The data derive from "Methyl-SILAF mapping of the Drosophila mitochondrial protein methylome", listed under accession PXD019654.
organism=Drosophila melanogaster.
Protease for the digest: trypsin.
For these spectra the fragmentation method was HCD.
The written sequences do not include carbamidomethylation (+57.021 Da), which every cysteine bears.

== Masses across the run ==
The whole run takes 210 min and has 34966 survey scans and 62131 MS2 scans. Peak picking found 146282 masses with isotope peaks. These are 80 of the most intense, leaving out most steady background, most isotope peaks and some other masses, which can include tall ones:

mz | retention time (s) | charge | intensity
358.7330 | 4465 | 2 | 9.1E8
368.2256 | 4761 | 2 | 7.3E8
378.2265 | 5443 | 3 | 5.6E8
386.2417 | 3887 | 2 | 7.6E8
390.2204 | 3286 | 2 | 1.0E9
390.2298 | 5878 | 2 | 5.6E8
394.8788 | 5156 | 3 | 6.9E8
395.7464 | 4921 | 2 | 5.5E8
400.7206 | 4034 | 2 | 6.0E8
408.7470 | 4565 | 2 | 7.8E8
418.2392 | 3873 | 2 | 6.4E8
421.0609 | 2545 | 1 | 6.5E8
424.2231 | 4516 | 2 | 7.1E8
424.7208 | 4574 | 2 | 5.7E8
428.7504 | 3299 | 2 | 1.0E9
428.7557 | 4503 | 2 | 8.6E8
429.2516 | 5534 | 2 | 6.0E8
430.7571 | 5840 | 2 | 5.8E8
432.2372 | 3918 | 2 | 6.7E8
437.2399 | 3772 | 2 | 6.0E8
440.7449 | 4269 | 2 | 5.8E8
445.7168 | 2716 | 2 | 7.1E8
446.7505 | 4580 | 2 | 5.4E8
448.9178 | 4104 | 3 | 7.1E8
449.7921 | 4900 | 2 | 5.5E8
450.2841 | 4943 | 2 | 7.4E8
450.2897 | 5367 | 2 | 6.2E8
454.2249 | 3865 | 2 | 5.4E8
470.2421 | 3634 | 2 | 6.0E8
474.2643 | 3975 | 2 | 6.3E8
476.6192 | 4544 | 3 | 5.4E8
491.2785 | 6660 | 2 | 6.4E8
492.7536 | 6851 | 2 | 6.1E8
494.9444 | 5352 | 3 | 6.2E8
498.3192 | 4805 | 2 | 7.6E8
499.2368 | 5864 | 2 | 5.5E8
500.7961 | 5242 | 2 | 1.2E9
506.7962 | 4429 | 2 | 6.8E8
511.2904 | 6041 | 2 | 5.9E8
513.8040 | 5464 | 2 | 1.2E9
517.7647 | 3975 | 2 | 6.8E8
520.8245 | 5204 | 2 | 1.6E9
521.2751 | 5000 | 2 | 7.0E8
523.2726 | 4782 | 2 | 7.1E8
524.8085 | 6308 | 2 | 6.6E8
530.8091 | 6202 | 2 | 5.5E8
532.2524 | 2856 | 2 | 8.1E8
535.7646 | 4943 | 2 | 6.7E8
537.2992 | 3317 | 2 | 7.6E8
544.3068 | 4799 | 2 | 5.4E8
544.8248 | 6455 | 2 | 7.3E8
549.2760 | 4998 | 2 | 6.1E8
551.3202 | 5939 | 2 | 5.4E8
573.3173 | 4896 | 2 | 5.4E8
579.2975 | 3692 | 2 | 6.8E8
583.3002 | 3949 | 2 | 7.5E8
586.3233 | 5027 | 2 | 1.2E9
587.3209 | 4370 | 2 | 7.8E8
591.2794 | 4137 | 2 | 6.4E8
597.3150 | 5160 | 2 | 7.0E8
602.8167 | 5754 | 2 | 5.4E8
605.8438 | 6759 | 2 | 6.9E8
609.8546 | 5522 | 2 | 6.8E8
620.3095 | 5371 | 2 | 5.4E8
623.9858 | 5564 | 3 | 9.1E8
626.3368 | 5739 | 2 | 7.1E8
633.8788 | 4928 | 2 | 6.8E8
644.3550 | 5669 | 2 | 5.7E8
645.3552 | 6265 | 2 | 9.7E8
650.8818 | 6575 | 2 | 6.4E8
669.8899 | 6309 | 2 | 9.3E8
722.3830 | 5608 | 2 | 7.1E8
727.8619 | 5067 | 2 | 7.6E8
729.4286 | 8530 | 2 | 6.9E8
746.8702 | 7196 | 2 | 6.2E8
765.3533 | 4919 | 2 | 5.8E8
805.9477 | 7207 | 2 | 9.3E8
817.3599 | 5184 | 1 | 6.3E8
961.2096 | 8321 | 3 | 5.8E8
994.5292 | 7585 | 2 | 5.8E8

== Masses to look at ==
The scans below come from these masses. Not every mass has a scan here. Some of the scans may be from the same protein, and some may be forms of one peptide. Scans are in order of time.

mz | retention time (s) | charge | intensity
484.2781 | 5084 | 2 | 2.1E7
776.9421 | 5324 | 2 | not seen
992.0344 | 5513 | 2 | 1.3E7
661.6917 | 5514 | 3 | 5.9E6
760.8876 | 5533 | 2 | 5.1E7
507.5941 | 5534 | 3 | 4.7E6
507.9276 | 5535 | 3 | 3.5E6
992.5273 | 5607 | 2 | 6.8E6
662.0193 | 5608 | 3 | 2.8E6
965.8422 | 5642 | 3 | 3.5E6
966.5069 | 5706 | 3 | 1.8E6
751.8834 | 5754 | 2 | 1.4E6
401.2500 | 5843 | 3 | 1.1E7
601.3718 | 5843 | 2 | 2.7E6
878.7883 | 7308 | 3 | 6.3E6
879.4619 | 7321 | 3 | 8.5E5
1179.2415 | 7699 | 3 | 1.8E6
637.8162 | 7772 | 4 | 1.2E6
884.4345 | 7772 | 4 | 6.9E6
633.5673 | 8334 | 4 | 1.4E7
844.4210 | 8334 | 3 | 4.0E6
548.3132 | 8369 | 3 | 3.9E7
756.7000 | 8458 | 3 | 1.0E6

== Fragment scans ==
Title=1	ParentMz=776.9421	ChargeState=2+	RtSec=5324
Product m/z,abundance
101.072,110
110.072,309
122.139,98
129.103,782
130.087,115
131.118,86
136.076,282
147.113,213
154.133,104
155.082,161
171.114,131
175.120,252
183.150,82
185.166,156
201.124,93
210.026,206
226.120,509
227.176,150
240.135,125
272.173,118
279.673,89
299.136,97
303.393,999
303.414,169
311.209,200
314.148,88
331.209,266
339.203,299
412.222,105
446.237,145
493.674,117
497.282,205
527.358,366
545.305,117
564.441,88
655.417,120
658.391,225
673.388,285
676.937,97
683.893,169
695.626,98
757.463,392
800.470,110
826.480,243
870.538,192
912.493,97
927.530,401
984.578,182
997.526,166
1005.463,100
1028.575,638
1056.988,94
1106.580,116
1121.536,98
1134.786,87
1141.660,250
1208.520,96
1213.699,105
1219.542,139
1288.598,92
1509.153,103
Peptide call: VSPGAITTGNGAPIGIK
Confidence: 99%
Fragment matches:
* 147.113 = y1
* 527.358 = y5
* 655.417 = y7
* 826.480 = y9
* 927.530 = y10
* 1028.575 = y11
* 1141.660 = y12
* 683.893 = y15++
* 412.222 = b5
* 129.103 = y1-H2O
* 130.087 = y1-NH3
* 226.120 = internal PGA
* 339.203 = internal PGAI

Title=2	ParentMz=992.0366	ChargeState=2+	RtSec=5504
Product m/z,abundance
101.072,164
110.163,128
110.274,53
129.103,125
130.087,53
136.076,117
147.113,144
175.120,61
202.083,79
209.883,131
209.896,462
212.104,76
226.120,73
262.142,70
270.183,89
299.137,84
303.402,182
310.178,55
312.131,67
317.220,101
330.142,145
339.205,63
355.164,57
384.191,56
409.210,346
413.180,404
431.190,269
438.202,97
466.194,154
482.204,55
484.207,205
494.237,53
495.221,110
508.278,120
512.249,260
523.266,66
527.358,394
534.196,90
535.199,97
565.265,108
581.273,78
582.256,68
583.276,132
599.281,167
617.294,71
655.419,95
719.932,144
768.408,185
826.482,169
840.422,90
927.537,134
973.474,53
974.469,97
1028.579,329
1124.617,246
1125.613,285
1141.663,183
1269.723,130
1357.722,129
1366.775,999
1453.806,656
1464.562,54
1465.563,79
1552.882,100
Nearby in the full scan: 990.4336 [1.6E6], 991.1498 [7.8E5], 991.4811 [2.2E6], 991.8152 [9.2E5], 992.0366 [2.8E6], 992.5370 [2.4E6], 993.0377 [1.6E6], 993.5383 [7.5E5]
Relative to scan 1, this peptide measures about 430.19 Da heavier. Recurring here: scan 1's y1, y5, y7, y9, y10, y11 and y12.
Peptide call: NSQTVSPGAITTGNGAPIGIK
Confidence: 99%
Fragment matches:
* 147.113 = y1
* 317.220 = y3
* 527.358 = y5
* 655.419 = y7
* 826.482 = y9
* 927.537 = y10
* 1028.579 = y11
* 1141.663 = y12
* 1269.723 = y14
* 1366.775 = y15
* 1453.806 = y16
* 1552.882 = y17
* 202.083 = b2
* 330.142 = b3
* 431.190 = b4
* 617.294 = b6
* 129.103 = y1-H2O
* 130.087 = y1-NH3
* 312.131 = b3-H2O
* 413.180 = b4-H2O
* 512.249 = b5-H2O
* 599.281 = b6-H2O
* 226.120 = internal PGA
* 339.205 = internal PGAI
* 101.072 = Q immonium

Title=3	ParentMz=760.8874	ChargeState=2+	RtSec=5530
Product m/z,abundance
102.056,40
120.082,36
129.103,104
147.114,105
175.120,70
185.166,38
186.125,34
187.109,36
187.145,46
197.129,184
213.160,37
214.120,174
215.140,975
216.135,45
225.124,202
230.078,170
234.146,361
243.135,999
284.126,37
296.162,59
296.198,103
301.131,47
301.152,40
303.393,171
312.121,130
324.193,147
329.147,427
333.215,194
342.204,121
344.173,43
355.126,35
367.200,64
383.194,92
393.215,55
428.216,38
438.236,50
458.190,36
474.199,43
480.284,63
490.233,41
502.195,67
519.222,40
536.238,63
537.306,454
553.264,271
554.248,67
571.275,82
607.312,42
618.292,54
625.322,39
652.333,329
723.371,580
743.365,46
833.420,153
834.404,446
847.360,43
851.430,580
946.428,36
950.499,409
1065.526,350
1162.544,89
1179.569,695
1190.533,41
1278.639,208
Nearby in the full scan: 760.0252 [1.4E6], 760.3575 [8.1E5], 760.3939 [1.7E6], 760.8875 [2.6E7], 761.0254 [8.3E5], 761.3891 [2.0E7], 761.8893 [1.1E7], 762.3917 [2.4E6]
Peptide call: ELVNDVQADGFVSK
Confidence: 99%
Fragment matches:
* 147.114 = y1
* 234.146 = y2
* 333.215 = y3
* 480.284 = y4
* 537.306 = y5
* 652.333 = y6
* 723.371 = y7
* 851.430 = y8
* 950.499 = y9
* 1065.526 = y10
* 1179.569 = y11
* 1278.639 = y12
* 243.135 = b2
* 342.204 = b3
* 571.275 = b5
* 129.103 = y1-H2O
* 216.135 = y2-H2O
* 833.420 = y8-H2O
* 834.404 = y8-NH3
* 1162.544 = y11-NH3
* 225.124 = b2-H2O
* 324.193 = b3-H2O
* 438.236 = b4-H2O
* 553.264 = b5-H2O
* 554.248 = b5-NH3
* 102.056 = a1
* 215.140 = a2
* 185.166 = internal LV-CO
* 186.125 = internal VN-CO
* 187.109 = internal VS
* 213.160 = internal LV
* 214.120 = internal VN
* 230.078 = internal ND
* 329.147 = internal VND
* 428.216 = internal VNDV
* 120.082 = F immonium

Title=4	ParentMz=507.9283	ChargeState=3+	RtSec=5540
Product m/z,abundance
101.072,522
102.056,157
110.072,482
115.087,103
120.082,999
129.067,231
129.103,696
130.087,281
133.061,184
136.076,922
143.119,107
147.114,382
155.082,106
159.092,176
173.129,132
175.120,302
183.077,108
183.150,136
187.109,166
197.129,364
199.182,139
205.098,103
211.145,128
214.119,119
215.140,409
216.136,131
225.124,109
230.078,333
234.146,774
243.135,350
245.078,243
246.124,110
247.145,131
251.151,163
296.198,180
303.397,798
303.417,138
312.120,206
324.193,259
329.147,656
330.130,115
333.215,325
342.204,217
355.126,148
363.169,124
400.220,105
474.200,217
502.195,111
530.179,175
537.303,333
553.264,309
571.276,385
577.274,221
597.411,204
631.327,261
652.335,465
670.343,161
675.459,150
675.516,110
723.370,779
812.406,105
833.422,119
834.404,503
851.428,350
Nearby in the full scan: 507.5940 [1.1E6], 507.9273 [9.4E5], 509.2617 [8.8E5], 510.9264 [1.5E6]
Peptide call: ELVNDVQADGFVSK with an M+1 precursor
Confidence: 99%
Fragment matches:
* 147.114 = y1
* 234.146 = y2
* 333.215 = y3
* 537.303 = y5
* 652.335 = y6
* 723.370 = y7
* 851.428 = y8
* 243.135 = b2
* 342.204 = b3
* 571.276 = b5
* 670.343 = b6
* 129.103 = y1-H2O
* 130.087 = y1-NH3
* 216.136 = y2-H2O
* 833.422 = y8-H2O
* 834.404 = y8-NH3
* 225.124 = b2-H2O
* 324.193 = b3-H2O
* 553.264 = b5-H2O
* 102.056 = a1
* 215.140 = a2
* 187.109 = internal VS
* 205.098 = internal GF
* 214.119 = internal VN
* 230.078 = internal ND
* 247.145 = internal FV
* 329.147 = internal VND
* 101.072 = Q immonium
* 120.082 = F immonium

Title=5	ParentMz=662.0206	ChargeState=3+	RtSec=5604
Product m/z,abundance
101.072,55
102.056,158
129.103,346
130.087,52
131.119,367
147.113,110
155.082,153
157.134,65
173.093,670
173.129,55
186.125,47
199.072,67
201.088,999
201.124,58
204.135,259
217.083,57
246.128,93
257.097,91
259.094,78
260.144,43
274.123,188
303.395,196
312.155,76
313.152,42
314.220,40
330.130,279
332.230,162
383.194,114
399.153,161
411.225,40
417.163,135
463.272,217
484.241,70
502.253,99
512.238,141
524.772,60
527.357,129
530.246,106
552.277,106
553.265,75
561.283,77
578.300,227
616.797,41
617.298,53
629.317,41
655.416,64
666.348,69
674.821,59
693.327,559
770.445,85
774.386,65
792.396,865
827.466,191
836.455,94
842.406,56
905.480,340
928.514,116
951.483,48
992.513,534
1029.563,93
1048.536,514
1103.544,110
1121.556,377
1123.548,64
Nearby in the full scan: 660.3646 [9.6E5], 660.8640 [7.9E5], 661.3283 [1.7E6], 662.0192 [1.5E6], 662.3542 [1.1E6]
Compared with scan 2, the neutral mass is about 0.98 Da heavier. Shared peaks include that scan's y1, y5 and y7. Moved by the same mass: scan 2's y9 to 827.466, y10 to 928.514, y11 to 1029.563.
Peptide call: NSQTVSPGAITTGN[Deamidated]GAPIGIK
Confidence: 90%
Fragment matches:
* 147.113 = y1
* 527.357 = y5
* 655.416 = y7
* 770.445 = y8
* 827.466 = y9
* 928.514 = y10
* 1029.563 = y11
* 842.406 = b9
* 129.103 = y1-H2O
* 130.087 = y1-NH3
* 101.072 = Q immonium

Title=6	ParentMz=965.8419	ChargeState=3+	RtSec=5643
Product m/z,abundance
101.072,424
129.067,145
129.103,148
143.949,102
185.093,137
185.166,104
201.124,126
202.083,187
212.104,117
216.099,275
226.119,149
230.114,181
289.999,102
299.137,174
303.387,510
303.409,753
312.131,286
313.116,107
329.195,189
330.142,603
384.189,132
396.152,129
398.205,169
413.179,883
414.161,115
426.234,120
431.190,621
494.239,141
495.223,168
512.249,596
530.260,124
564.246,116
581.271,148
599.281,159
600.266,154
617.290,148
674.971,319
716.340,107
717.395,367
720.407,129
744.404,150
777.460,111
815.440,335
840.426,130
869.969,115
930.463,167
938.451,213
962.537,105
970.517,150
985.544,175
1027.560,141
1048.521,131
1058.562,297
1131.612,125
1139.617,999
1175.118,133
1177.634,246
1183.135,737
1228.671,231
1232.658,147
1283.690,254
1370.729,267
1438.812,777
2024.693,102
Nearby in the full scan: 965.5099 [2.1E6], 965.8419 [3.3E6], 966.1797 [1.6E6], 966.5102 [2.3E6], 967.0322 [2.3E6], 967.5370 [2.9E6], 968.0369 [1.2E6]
Peptide call: NSQTVSPGAITTGNGAPIGIKDASQTVGPR with an M+1 precursor
Confidence: 90%
Fragment matches:
* 329.195 = y3
* 744.404 = y7
* 815.440 = y8
* 930.463 = y9
* 1058.562 = y10
* 1228.671 = y12
* 1438.812 = y14
* 970.517 = y20++
* 1139.617 = y24++
* 1183.135 = y25++
* 1232.658 = y26++
* 202.083 = b2
* 330.142 = b3
* 431.190 = b4
* 530.260 = b5
* 617.290 = b6
* 312.131 = b3-H2O
* 313.116 = b3-NH3
* 413.179 = b4-H2O
* 414.161 = b4-NH3
* 512.249 = b5-H2O
* 599.281 = b6-H2O
* 600.266 = b6-NH3
* 129.067 = internal GA
* 185.093 = internal SP
* 201.124 = internal TV
* 212.104 = internal QT-H2O
* 216.099 = internal SQ
* 226.119 = internal PGA
* 230.114 = internal QT
* 101.072 = Q immonium

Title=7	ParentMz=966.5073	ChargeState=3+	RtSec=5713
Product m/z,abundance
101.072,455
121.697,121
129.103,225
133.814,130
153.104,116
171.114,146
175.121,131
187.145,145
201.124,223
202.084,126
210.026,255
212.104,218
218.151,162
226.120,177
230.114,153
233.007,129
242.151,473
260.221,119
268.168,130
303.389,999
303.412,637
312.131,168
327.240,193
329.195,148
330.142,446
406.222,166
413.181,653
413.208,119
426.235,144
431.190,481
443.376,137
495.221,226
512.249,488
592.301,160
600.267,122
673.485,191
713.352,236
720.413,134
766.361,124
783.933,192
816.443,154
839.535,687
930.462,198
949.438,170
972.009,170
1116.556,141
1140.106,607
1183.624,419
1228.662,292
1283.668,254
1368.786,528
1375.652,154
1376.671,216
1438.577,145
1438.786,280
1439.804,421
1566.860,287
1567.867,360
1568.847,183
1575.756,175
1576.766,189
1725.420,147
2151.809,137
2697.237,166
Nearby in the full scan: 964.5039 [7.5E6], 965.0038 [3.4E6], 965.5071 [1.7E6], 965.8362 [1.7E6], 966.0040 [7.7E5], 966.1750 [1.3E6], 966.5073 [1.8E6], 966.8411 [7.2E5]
Peptide call: NSQTVSPGAITTGN[Deamidated]GAPIGIKDASQTVGPR with an M+2 precursor
Confidence: 90%
Fragment matches:
* 175.121 = y1
* 329.195 = y3
* 930.462 = y9
* 1228.662 = y12
* 1438.786 = y14
* 1566.860 = y16
* 783.933 = y16++
* 1140.106 = y24++
* 1183.624 = y25++
* 1283.668 = y27++
* 202.084 = b2
* 330.142 = b3
* 431.190 = b4
* 312.131 = b3-H2O
* 413.181 = b4-H2O
* 512.249 = b5-H2O
* 600.267 = b6-NH3
* 226.120 = internal PGA
* 242.151 = internal GAI
* 268.168 = internal PIG
* 101.072 = Q immonium
* 1567.867 = y16 M+1

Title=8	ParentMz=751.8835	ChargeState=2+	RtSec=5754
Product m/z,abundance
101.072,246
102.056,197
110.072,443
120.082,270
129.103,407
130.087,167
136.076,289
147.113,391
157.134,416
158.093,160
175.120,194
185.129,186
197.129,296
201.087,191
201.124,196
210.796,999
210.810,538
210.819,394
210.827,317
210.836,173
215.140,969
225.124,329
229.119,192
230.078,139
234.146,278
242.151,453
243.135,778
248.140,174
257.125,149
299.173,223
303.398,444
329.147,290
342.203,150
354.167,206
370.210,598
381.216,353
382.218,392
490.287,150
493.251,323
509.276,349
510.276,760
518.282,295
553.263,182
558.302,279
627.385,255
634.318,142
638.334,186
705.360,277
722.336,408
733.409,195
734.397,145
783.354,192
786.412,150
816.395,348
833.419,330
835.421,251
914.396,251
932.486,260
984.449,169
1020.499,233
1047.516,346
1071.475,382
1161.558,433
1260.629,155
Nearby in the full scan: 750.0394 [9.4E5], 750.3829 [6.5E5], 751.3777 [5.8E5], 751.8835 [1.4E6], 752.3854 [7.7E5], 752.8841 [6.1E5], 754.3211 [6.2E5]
Relative to scan 3, the neutral mass is about 18.01 Da lighter. Shared peaks include scan 3's b2, b3, y1 and y2. Moved by the same mass: that scan's y6 to 634.318, y7 to 705.360, y8 to 833.419, y9 to 932.486, y10 to 1047.516.
Peptide call: ELVNDVQAD[Dehydrated]GFVSK
Confidence: 85%
Fragment matches:
* 147.113 = y1
* 234.146 = y2
* 634.318 = y6
* 705.360 = y7
* 833.419 = y8
* 932.486 = y9
* 1047.516 = y10
* 1161.558 = y11
* 1260.629 = y12
* 243.135 = b2
* 342.203 = b3
* 129.103 = y1-H2O
* 130.087 = y1-NH3
* 816.395 = y8-NH3
* 225.124 = b2-H2O
* 553.263 = b5-H2O
* 102.056 = a1
* 215.140 = a2
* 299.173 = internal VQA
* 329.147 = internal VND
* 101.072 = Q immonium
* 120.082 = F immonium

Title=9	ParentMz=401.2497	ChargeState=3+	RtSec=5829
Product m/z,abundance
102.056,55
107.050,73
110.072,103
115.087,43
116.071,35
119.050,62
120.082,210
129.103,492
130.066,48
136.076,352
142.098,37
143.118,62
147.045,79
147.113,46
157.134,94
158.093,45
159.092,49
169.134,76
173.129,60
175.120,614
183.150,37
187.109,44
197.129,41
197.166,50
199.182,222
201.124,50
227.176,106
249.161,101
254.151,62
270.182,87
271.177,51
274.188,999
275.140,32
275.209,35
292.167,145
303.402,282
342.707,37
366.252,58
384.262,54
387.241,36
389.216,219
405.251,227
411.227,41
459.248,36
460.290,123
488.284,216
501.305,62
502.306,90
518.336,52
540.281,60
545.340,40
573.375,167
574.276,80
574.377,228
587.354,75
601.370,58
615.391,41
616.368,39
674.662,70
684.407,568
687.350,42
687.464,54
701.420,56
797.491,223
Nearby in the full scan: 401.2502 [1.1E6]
Peptide call: IYKLPVVDVR
Confidence: 99%
Fragment matches:
* 175.120 = y1
* 274.188 = y2
* 389.216 = y3
* 488.284 = y4
* 587.354 = y5
* 684.407 = y6
* 342.707 = y6++
* 797.491 = y7
* 405.251 = b3
* 518.336 = b4
* 615.391 = b5
* 158.093 = y1-NH3
* 387.241 = b3-H2O
* 501.305 = b4-NH3
* 249.161 = a2
* 601.370 = precursor++
* 169.134 = internal PV-CO
* 197.129 = internal PV
* 292.167 = internal YK
* 411.227 = internal PVVD
* 502.306 = internal YKLP
* 136.076 = Y immonium

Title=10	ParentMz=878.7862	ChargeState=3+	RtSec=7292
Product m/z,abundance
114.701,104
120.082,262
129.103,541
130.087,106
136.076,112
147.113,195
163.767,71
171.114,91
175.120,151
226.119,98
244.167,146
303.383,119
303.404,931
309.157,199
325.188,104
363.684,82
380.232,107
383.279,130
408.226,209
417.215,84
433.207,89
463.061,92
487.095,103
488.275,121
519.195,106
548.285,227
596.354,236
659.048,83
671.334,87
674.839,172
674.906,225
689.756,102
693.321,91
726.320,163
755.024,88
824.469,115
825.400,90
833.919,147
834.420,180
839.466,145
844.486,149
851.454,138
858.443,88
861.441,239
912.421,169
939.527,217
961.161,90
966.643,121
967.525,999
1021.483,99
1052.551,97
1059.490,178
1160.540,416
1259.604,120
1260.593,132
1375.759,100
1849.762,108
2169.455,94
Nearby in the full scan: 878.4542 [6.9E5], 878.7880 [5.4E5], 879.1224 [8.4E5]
Peptide call: LIRPTEEQPPNVVTFSVSMEMTK with an M+1 precursor
Confidence: 90%
Fragment matches:
* 147.113 = y1
* 726.320 = y6
* 912.421 = y8
* 1059.490 = y9
* 1160.540 = y10
* 1259.604 = y11
* 833.919 = y15++
* 383.279 = b3
* 839.466 = b7
* 967.525 = b8
* 129.103 = y1-H2O
* 130.087 = y1-NH3
* 671.334 = y12-NH3++
* 939.527 = a8
* 309.157 = internal PPN
* 408.226 = internal PPNV
* 120.082 = F immonium
* 834.420 = y15++ M+1

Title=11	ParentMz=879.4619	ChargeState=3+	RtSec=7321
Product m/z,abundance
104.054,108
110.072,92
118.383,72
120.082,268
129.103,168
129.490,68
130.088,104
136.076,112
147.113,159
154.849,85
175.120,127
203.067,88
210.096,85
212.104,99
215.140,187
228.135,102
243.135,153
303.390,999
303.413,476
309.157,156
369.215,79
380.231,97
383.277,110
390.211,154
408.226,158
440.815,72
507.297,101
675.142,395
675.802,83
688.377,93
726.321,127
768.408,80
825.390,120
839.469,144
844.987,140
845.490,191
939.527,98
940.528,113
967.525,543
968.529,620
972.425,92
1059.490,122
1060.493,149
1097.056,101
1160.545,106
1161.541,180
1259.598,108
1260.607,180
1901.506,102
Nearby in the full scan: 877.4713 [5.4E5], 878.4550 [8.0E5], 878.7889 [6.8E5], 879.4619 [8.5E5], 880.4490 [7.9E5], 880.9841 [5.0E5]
Peptide call: LIRPTEEQPPNVVTFSVSMEMTK with an M+3 precursor
Confidence: 85%
Alternatives: LIRPTEEQPPN[Deamidated]VVTFSVSMEMTK with an M+2 precursor - 5%
The extra dalton could be deamidation or an isotope peak.
Fragment matches (first sequence):
* 147.113 = y1
* 726.321 = y6
* 825.390 = y7
* 1059.490 = y9
* 1160.545 = y10
* 1259.598 = y11
* 383.277 = b3
* 839.469 = b7
* 967.525 = b8
* 129.103 = y1-H2O
* 130.088 = y1-NH3
* 939.527 = a8
* 309.157 = internal PPN
* 408.226 = internal PPNV
* 507.297 = internal PPNVV
* 104.054 = M immonium
* 120.082 = F immonium
* 940.528 = a8 M+1
* 968.529 = b8 M+1
* 1060.493 = y9 M+1
* 1161.541 = y10 M+1
* 1260.607 = y11 M+1

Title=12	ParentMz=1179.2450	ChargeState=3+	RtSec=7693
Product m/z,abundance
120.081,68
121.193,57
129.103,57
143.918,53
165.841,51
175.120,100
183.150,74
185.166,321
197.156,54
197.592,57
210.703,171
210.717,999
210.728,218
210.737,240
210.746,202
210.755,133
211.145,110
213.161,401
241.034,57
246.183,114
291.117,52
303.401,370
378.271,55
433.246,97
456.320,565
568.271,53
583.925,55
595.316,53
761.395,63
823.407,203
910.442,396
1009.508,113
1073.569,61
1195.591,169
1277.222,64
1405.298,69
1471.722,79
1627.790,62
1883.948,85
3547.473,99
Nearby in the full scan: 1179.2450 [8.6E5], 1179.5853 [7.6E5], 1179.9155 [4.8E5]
Peptide call: LVLDNGSAASATGDVHGNIDGVFEWVSPEGEHVR with an M+1 precursor
Confidence: 55%
Fragment matches:
* 175.120 = y1
* 823.407 = y7
* 910.442 = y8
* 1009.508 = y9
* 1195.591 = y10
* 1627.790 = y14
* 213.161 = b2
* 595.316 = b6-NH3
* 185.166 = a2
* 120.081 = F immonium

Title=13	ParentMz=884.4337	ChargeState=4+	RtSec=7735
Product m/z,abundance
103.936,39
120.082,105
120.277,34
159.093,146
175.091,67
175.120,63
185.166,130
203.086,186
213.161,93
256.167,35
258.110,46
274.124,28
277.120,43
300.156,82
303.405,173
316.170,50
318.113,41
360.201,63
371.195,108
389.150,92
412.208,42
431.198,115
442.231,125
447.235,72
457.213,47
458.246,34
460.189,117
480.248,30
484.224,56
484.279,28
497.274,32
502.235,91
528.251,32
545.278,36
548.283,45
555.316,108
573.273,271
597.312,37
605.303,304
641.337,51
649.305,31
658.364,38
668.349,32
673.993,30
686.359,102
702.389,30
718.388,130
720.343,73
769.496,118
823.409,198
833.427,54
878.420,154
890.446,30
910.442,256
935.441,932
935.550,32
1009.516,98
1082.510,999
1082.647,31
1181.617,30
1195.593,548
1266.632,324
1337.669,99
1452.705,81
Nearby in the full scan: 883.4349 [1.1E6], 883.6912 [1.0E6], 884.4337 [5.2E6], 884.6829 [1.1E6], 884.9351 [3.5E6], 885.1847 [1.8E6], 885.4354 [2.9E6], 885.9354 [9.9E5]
Peptide call: LVLDNGSAASATGDVHGNIDGVFEWVSPEGEHVR
Confidence: 90%
Fragment matches:
* 175.120 = y1
* 597.312 = y5
* 823.409 = y7
* 412.208 = y7++
* 910.442 = y8
* 1009.516 = y9
* 1195.593 = y10
* 1082.510 = y19++
* 213.161 = b2
* 555.316 = b5
* 185.166 = a2
* 442.231 = internal VLDN
* 502.235 = internal EWVS
* 120.082 = F immonium
* 159.093 = W immonium

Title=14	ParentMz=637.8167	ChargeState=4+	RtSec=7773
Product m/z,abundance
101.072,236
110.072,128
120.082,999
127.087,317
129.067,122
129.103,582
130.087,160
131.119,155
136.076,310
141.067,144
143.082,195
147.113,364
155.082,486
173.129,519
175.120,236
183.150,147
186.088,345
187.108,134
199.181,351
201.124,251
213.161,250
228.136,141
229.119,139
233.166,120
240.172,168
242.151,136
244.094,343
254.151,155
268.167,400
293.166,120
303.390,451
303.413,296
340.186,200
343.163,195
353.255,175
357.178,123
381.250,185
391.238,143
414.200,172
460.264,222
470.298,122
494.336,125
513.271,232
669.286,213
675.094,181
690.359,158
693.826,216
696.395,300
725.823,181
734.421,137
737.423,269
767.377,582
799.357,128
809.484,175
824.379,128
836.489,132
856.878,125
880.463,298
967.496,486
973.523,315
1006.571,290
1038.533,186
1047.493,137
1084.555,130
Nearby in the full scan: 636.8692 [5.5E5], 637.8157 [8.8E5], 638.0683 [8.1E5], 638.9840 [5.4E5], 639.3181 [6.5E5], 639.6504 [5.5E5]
Peptide call: GPILLQDVNFLDEM[Oxidation]SHFDRER with an M+1 precursor
Confidence: 90%
Alternatives: GPILLQDVN[Deamidated]FLDEM[Oxidation]SHFDRER - 10%
The extra dalton could be deamidation or an isotope peak.
Fragment matches (first sequence):
* 175.120 = y1
* 460.264 = y3
* 669.286 = y10++
* 725.823 = y11++
* 799.357 = y12++
* 155.082 = b2
* 268.167 = b3
* 381.250 = b4
* 494.336 = b5
* 737.423 = b7
* 836.489 = b8
* 693.826 = y11-CH4SO++
* 127.087 = a2
* 240.172 = a3
* 353.255 = a4
* 343.163 = internal QDV
* 357.178 = internal LQD
* 101.072 = Q immonium
* 110.072 = H immonium
* 120.082 = F immonium

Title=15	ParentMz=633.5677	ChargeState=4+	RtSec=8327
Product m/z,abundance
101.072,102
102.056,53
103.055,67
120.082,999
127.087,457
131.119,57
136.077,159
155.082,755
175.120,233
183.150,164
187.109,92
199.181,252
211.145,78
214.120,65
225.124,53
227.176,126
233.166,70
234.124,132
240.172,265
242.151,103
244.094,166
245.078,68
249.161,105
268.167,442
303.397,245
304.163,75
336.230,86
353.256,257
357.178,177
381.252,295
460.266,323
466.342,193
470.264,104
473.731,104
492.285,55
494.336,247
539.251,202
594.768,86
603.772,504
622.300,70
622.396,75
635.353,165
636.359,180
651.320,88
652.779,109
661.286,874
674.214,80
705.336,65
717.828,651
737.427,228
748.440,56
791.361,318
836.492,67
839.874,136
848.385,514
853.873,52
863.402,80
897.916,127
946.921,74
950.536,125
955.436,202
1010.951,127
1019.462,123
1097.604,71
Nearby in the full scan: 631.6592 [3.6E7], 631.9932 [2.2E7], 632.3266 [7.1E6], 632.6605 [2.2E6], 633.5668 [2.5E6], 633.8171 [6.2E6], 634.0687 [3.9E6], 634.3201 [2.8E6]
Peptide call: GPILLQDVNFLDEMSHFDRER
Confidence: 98%
Fragment matches:
* 175.120 = y1
* 304.163 = y2
* 460.266 = y3
* 473.731 = y7++
* 539.251 = y8++
* 603.772 = y9++
* 661.286 = y10++
* 717.828 = y11++
* 791.361 = y12++
* 848.385 = y13++
* 897.916 = y14++
* 955.436 = y15++
* 1019.462 = y16++
* 155.082 = b2
* 268.167 = b3
* 381.252 = b4
* 494.336 = b5
* 622.396 = b6
* 737.427 = b7
* 836.492 = b8
* 950.536 = b9
* 1097.604 = b10
* 705.336 = y5-NH3
* 594.768 = y9-H2O++
* 652.779 = y10-NH3++
* 839.874 = y13-NH3++
* 946.921 = y15-NH3++
* 1010.951 = y16-NH3++
* 127.087 = a2
* 240.172 = a3
* 353.256 = a4
* 466.342 = a5
* 183.150 = internal PI-CO
* 199.181 = internal IL-CO
* 211.145 = internal PI
* 214.120 = internal VN
* 227.176 = internal IL
* 242.151 = internal LQ
* 244.094 = internal QD
* 245.078 = internal DE
* 357.178 = internal LQD
* 470.264 = internal LLQD
* 101.072 = Q immonium
* 102.056 = E immonium
* 120.082 = F immonium

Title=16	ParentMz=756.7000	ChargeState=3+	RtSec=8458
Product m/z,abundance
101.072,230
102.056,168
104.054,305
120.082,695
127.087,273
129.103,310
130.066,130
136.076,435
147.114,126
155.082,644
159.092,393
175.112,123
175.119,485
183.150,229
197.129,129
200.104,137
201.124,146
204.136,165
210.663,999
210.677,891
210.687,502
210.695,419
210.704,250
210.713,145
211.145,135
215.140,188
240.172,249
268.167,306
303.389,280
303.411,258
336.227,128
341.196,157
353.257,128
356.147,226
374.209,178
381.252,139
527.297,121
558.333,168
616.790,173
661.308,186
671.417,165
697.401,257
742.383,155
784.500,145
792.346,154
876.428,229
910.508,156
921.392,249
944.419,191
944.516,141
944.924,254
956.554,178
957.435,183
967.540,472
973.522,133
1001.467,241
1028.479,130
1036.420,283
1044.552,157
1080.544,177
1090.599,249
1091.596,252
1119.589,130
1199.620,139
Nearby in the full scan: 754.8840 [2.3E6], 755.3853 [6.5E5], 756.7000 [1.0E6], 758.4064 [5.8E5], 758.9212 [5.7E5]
Against scan 15, this peptide measures about 263.16 Da lighter. Recurring here: scan 15's b2, b3, b4 and y1.
Peptide call: GPILLQDVNFLDEMSHFDR + a sodium ion in place of a proton (+21.982 Da) (site open)
Confidence: 90%
Fragment matches:
* 175.119 = y1
* 661.308 = y5
* 792.346 = y6
* 921.392 = y7
* 1036.420 = y8
* 944.419 = y15++
* 155.082 = b2
* 268.167 = b3
* 381.252 = b4
* 1119.589 = b10
* 742.383 = b7-NH3
* 127.087 = a2
* 240.172 = a3
* 353.257 = a4
* 1091.596 = a10
* 101.072 = Q immonium
* 102.056 = E immonium
* 104.054 = M immonium
* 120.082 = F immonium
* 944.924 = y15++ M+1

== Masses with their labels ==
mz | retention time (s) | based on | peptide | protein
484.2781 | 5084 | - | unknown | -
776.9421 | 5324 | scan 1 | VSPGAITTGNGAPIGIK | Cat
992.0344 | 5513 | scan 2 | NSQTVSPGAITTGNGAPIGIK | Cat
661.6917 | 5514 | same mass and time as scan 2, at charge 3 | NSQTVSPGAITTGNGAPIGIK | Cat
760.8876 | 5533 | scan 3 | ELVNDVQADGFVSK | Lcp4
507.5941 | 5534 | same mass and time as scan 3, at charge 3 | ELVNDVQADGFVSK | Lcp4
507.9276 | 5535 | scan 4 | ELVNDVQADGFVSK with an M+1 precursor | Lcp4
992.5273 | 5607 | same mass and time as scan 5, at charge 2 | NSQTVSPGAITTGN[Deamidated]GAPIGIK | Cat
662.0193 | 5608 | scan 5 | NSQTVSPGAITTGN[Deamidated]GAPIGIK | Cat
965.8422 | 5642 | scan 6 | NSQTVSPGAITTGNGAPIGIKDASQTVGPR with an M+1 precursor | Cat
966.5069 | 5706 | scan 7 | NSQTVSPGAITTGN[Deamidated]GAPIGIKDASQTVGPR with an M+2 precursor | Cat
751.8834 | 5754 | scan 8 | ELVNDVQAD[Dehydrated]GFVSK | Lcp4
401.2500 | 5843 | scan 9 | IYKLPVVDVR | mRpL23
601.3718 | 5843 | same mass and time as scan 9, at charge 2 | IYKLPVVDVR | mRpL23
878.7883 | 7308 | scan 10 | LIRPTEEQPPNVVTFSVSMEMTK with an M+1 precursor | mRpL23
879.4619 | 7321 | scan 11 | LIRPTEEQPPNVVTFSVSMEMTK with an M+3 precursor | mRpL23
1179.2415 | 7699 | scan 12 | LVLDNGSAASATGDVHGNIDGVFEWVSPEGEHVR with an M+1 precursor (uncertain) | Lcp4, if the peptide is right
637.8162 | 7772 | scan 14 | GPILLQDVNFLDEM[Oxidation]SHFDRER with an M+1 precursor | Cat
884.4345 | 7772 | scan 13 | LVLDNGSAASATGDVHGNIDGVFEWVSPEGEHVR | Lcp4
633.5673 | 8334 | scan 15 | GPILLQDVNFLDEMSHFDRER | Cat
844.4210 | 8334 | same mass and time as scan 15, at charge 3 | GPILLQDVNFLDEMSHFDRER | Cat
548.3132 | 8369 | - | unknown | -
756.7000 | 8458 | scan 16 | GPILLQDVNFLDEMSHFDR with a sodium ion in place of a proton (+21.982 Da); the site is not settled | Cat

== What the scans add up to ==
- Scans 1, 2, 5, 6, 7, 14, 15 and 16: 5 peptides of Catalase (Cat, P17336). These scans cover residues 16-66 of its 506 residues.
- Scans 3, 4, 8 and 13: 2 peptides of Larval cuticle protein 4 (Lcp4, P07189). These scans cover residues 24-71 of its 112 residues. Scan 12 may belong here too.
- Scans 9, 10 and 11: 2 peptides of Large ribosomal subunit protein uL23m (mRpL23, Q9W021). These scans cover residues 27-49 and 59-68 of its 150 residues.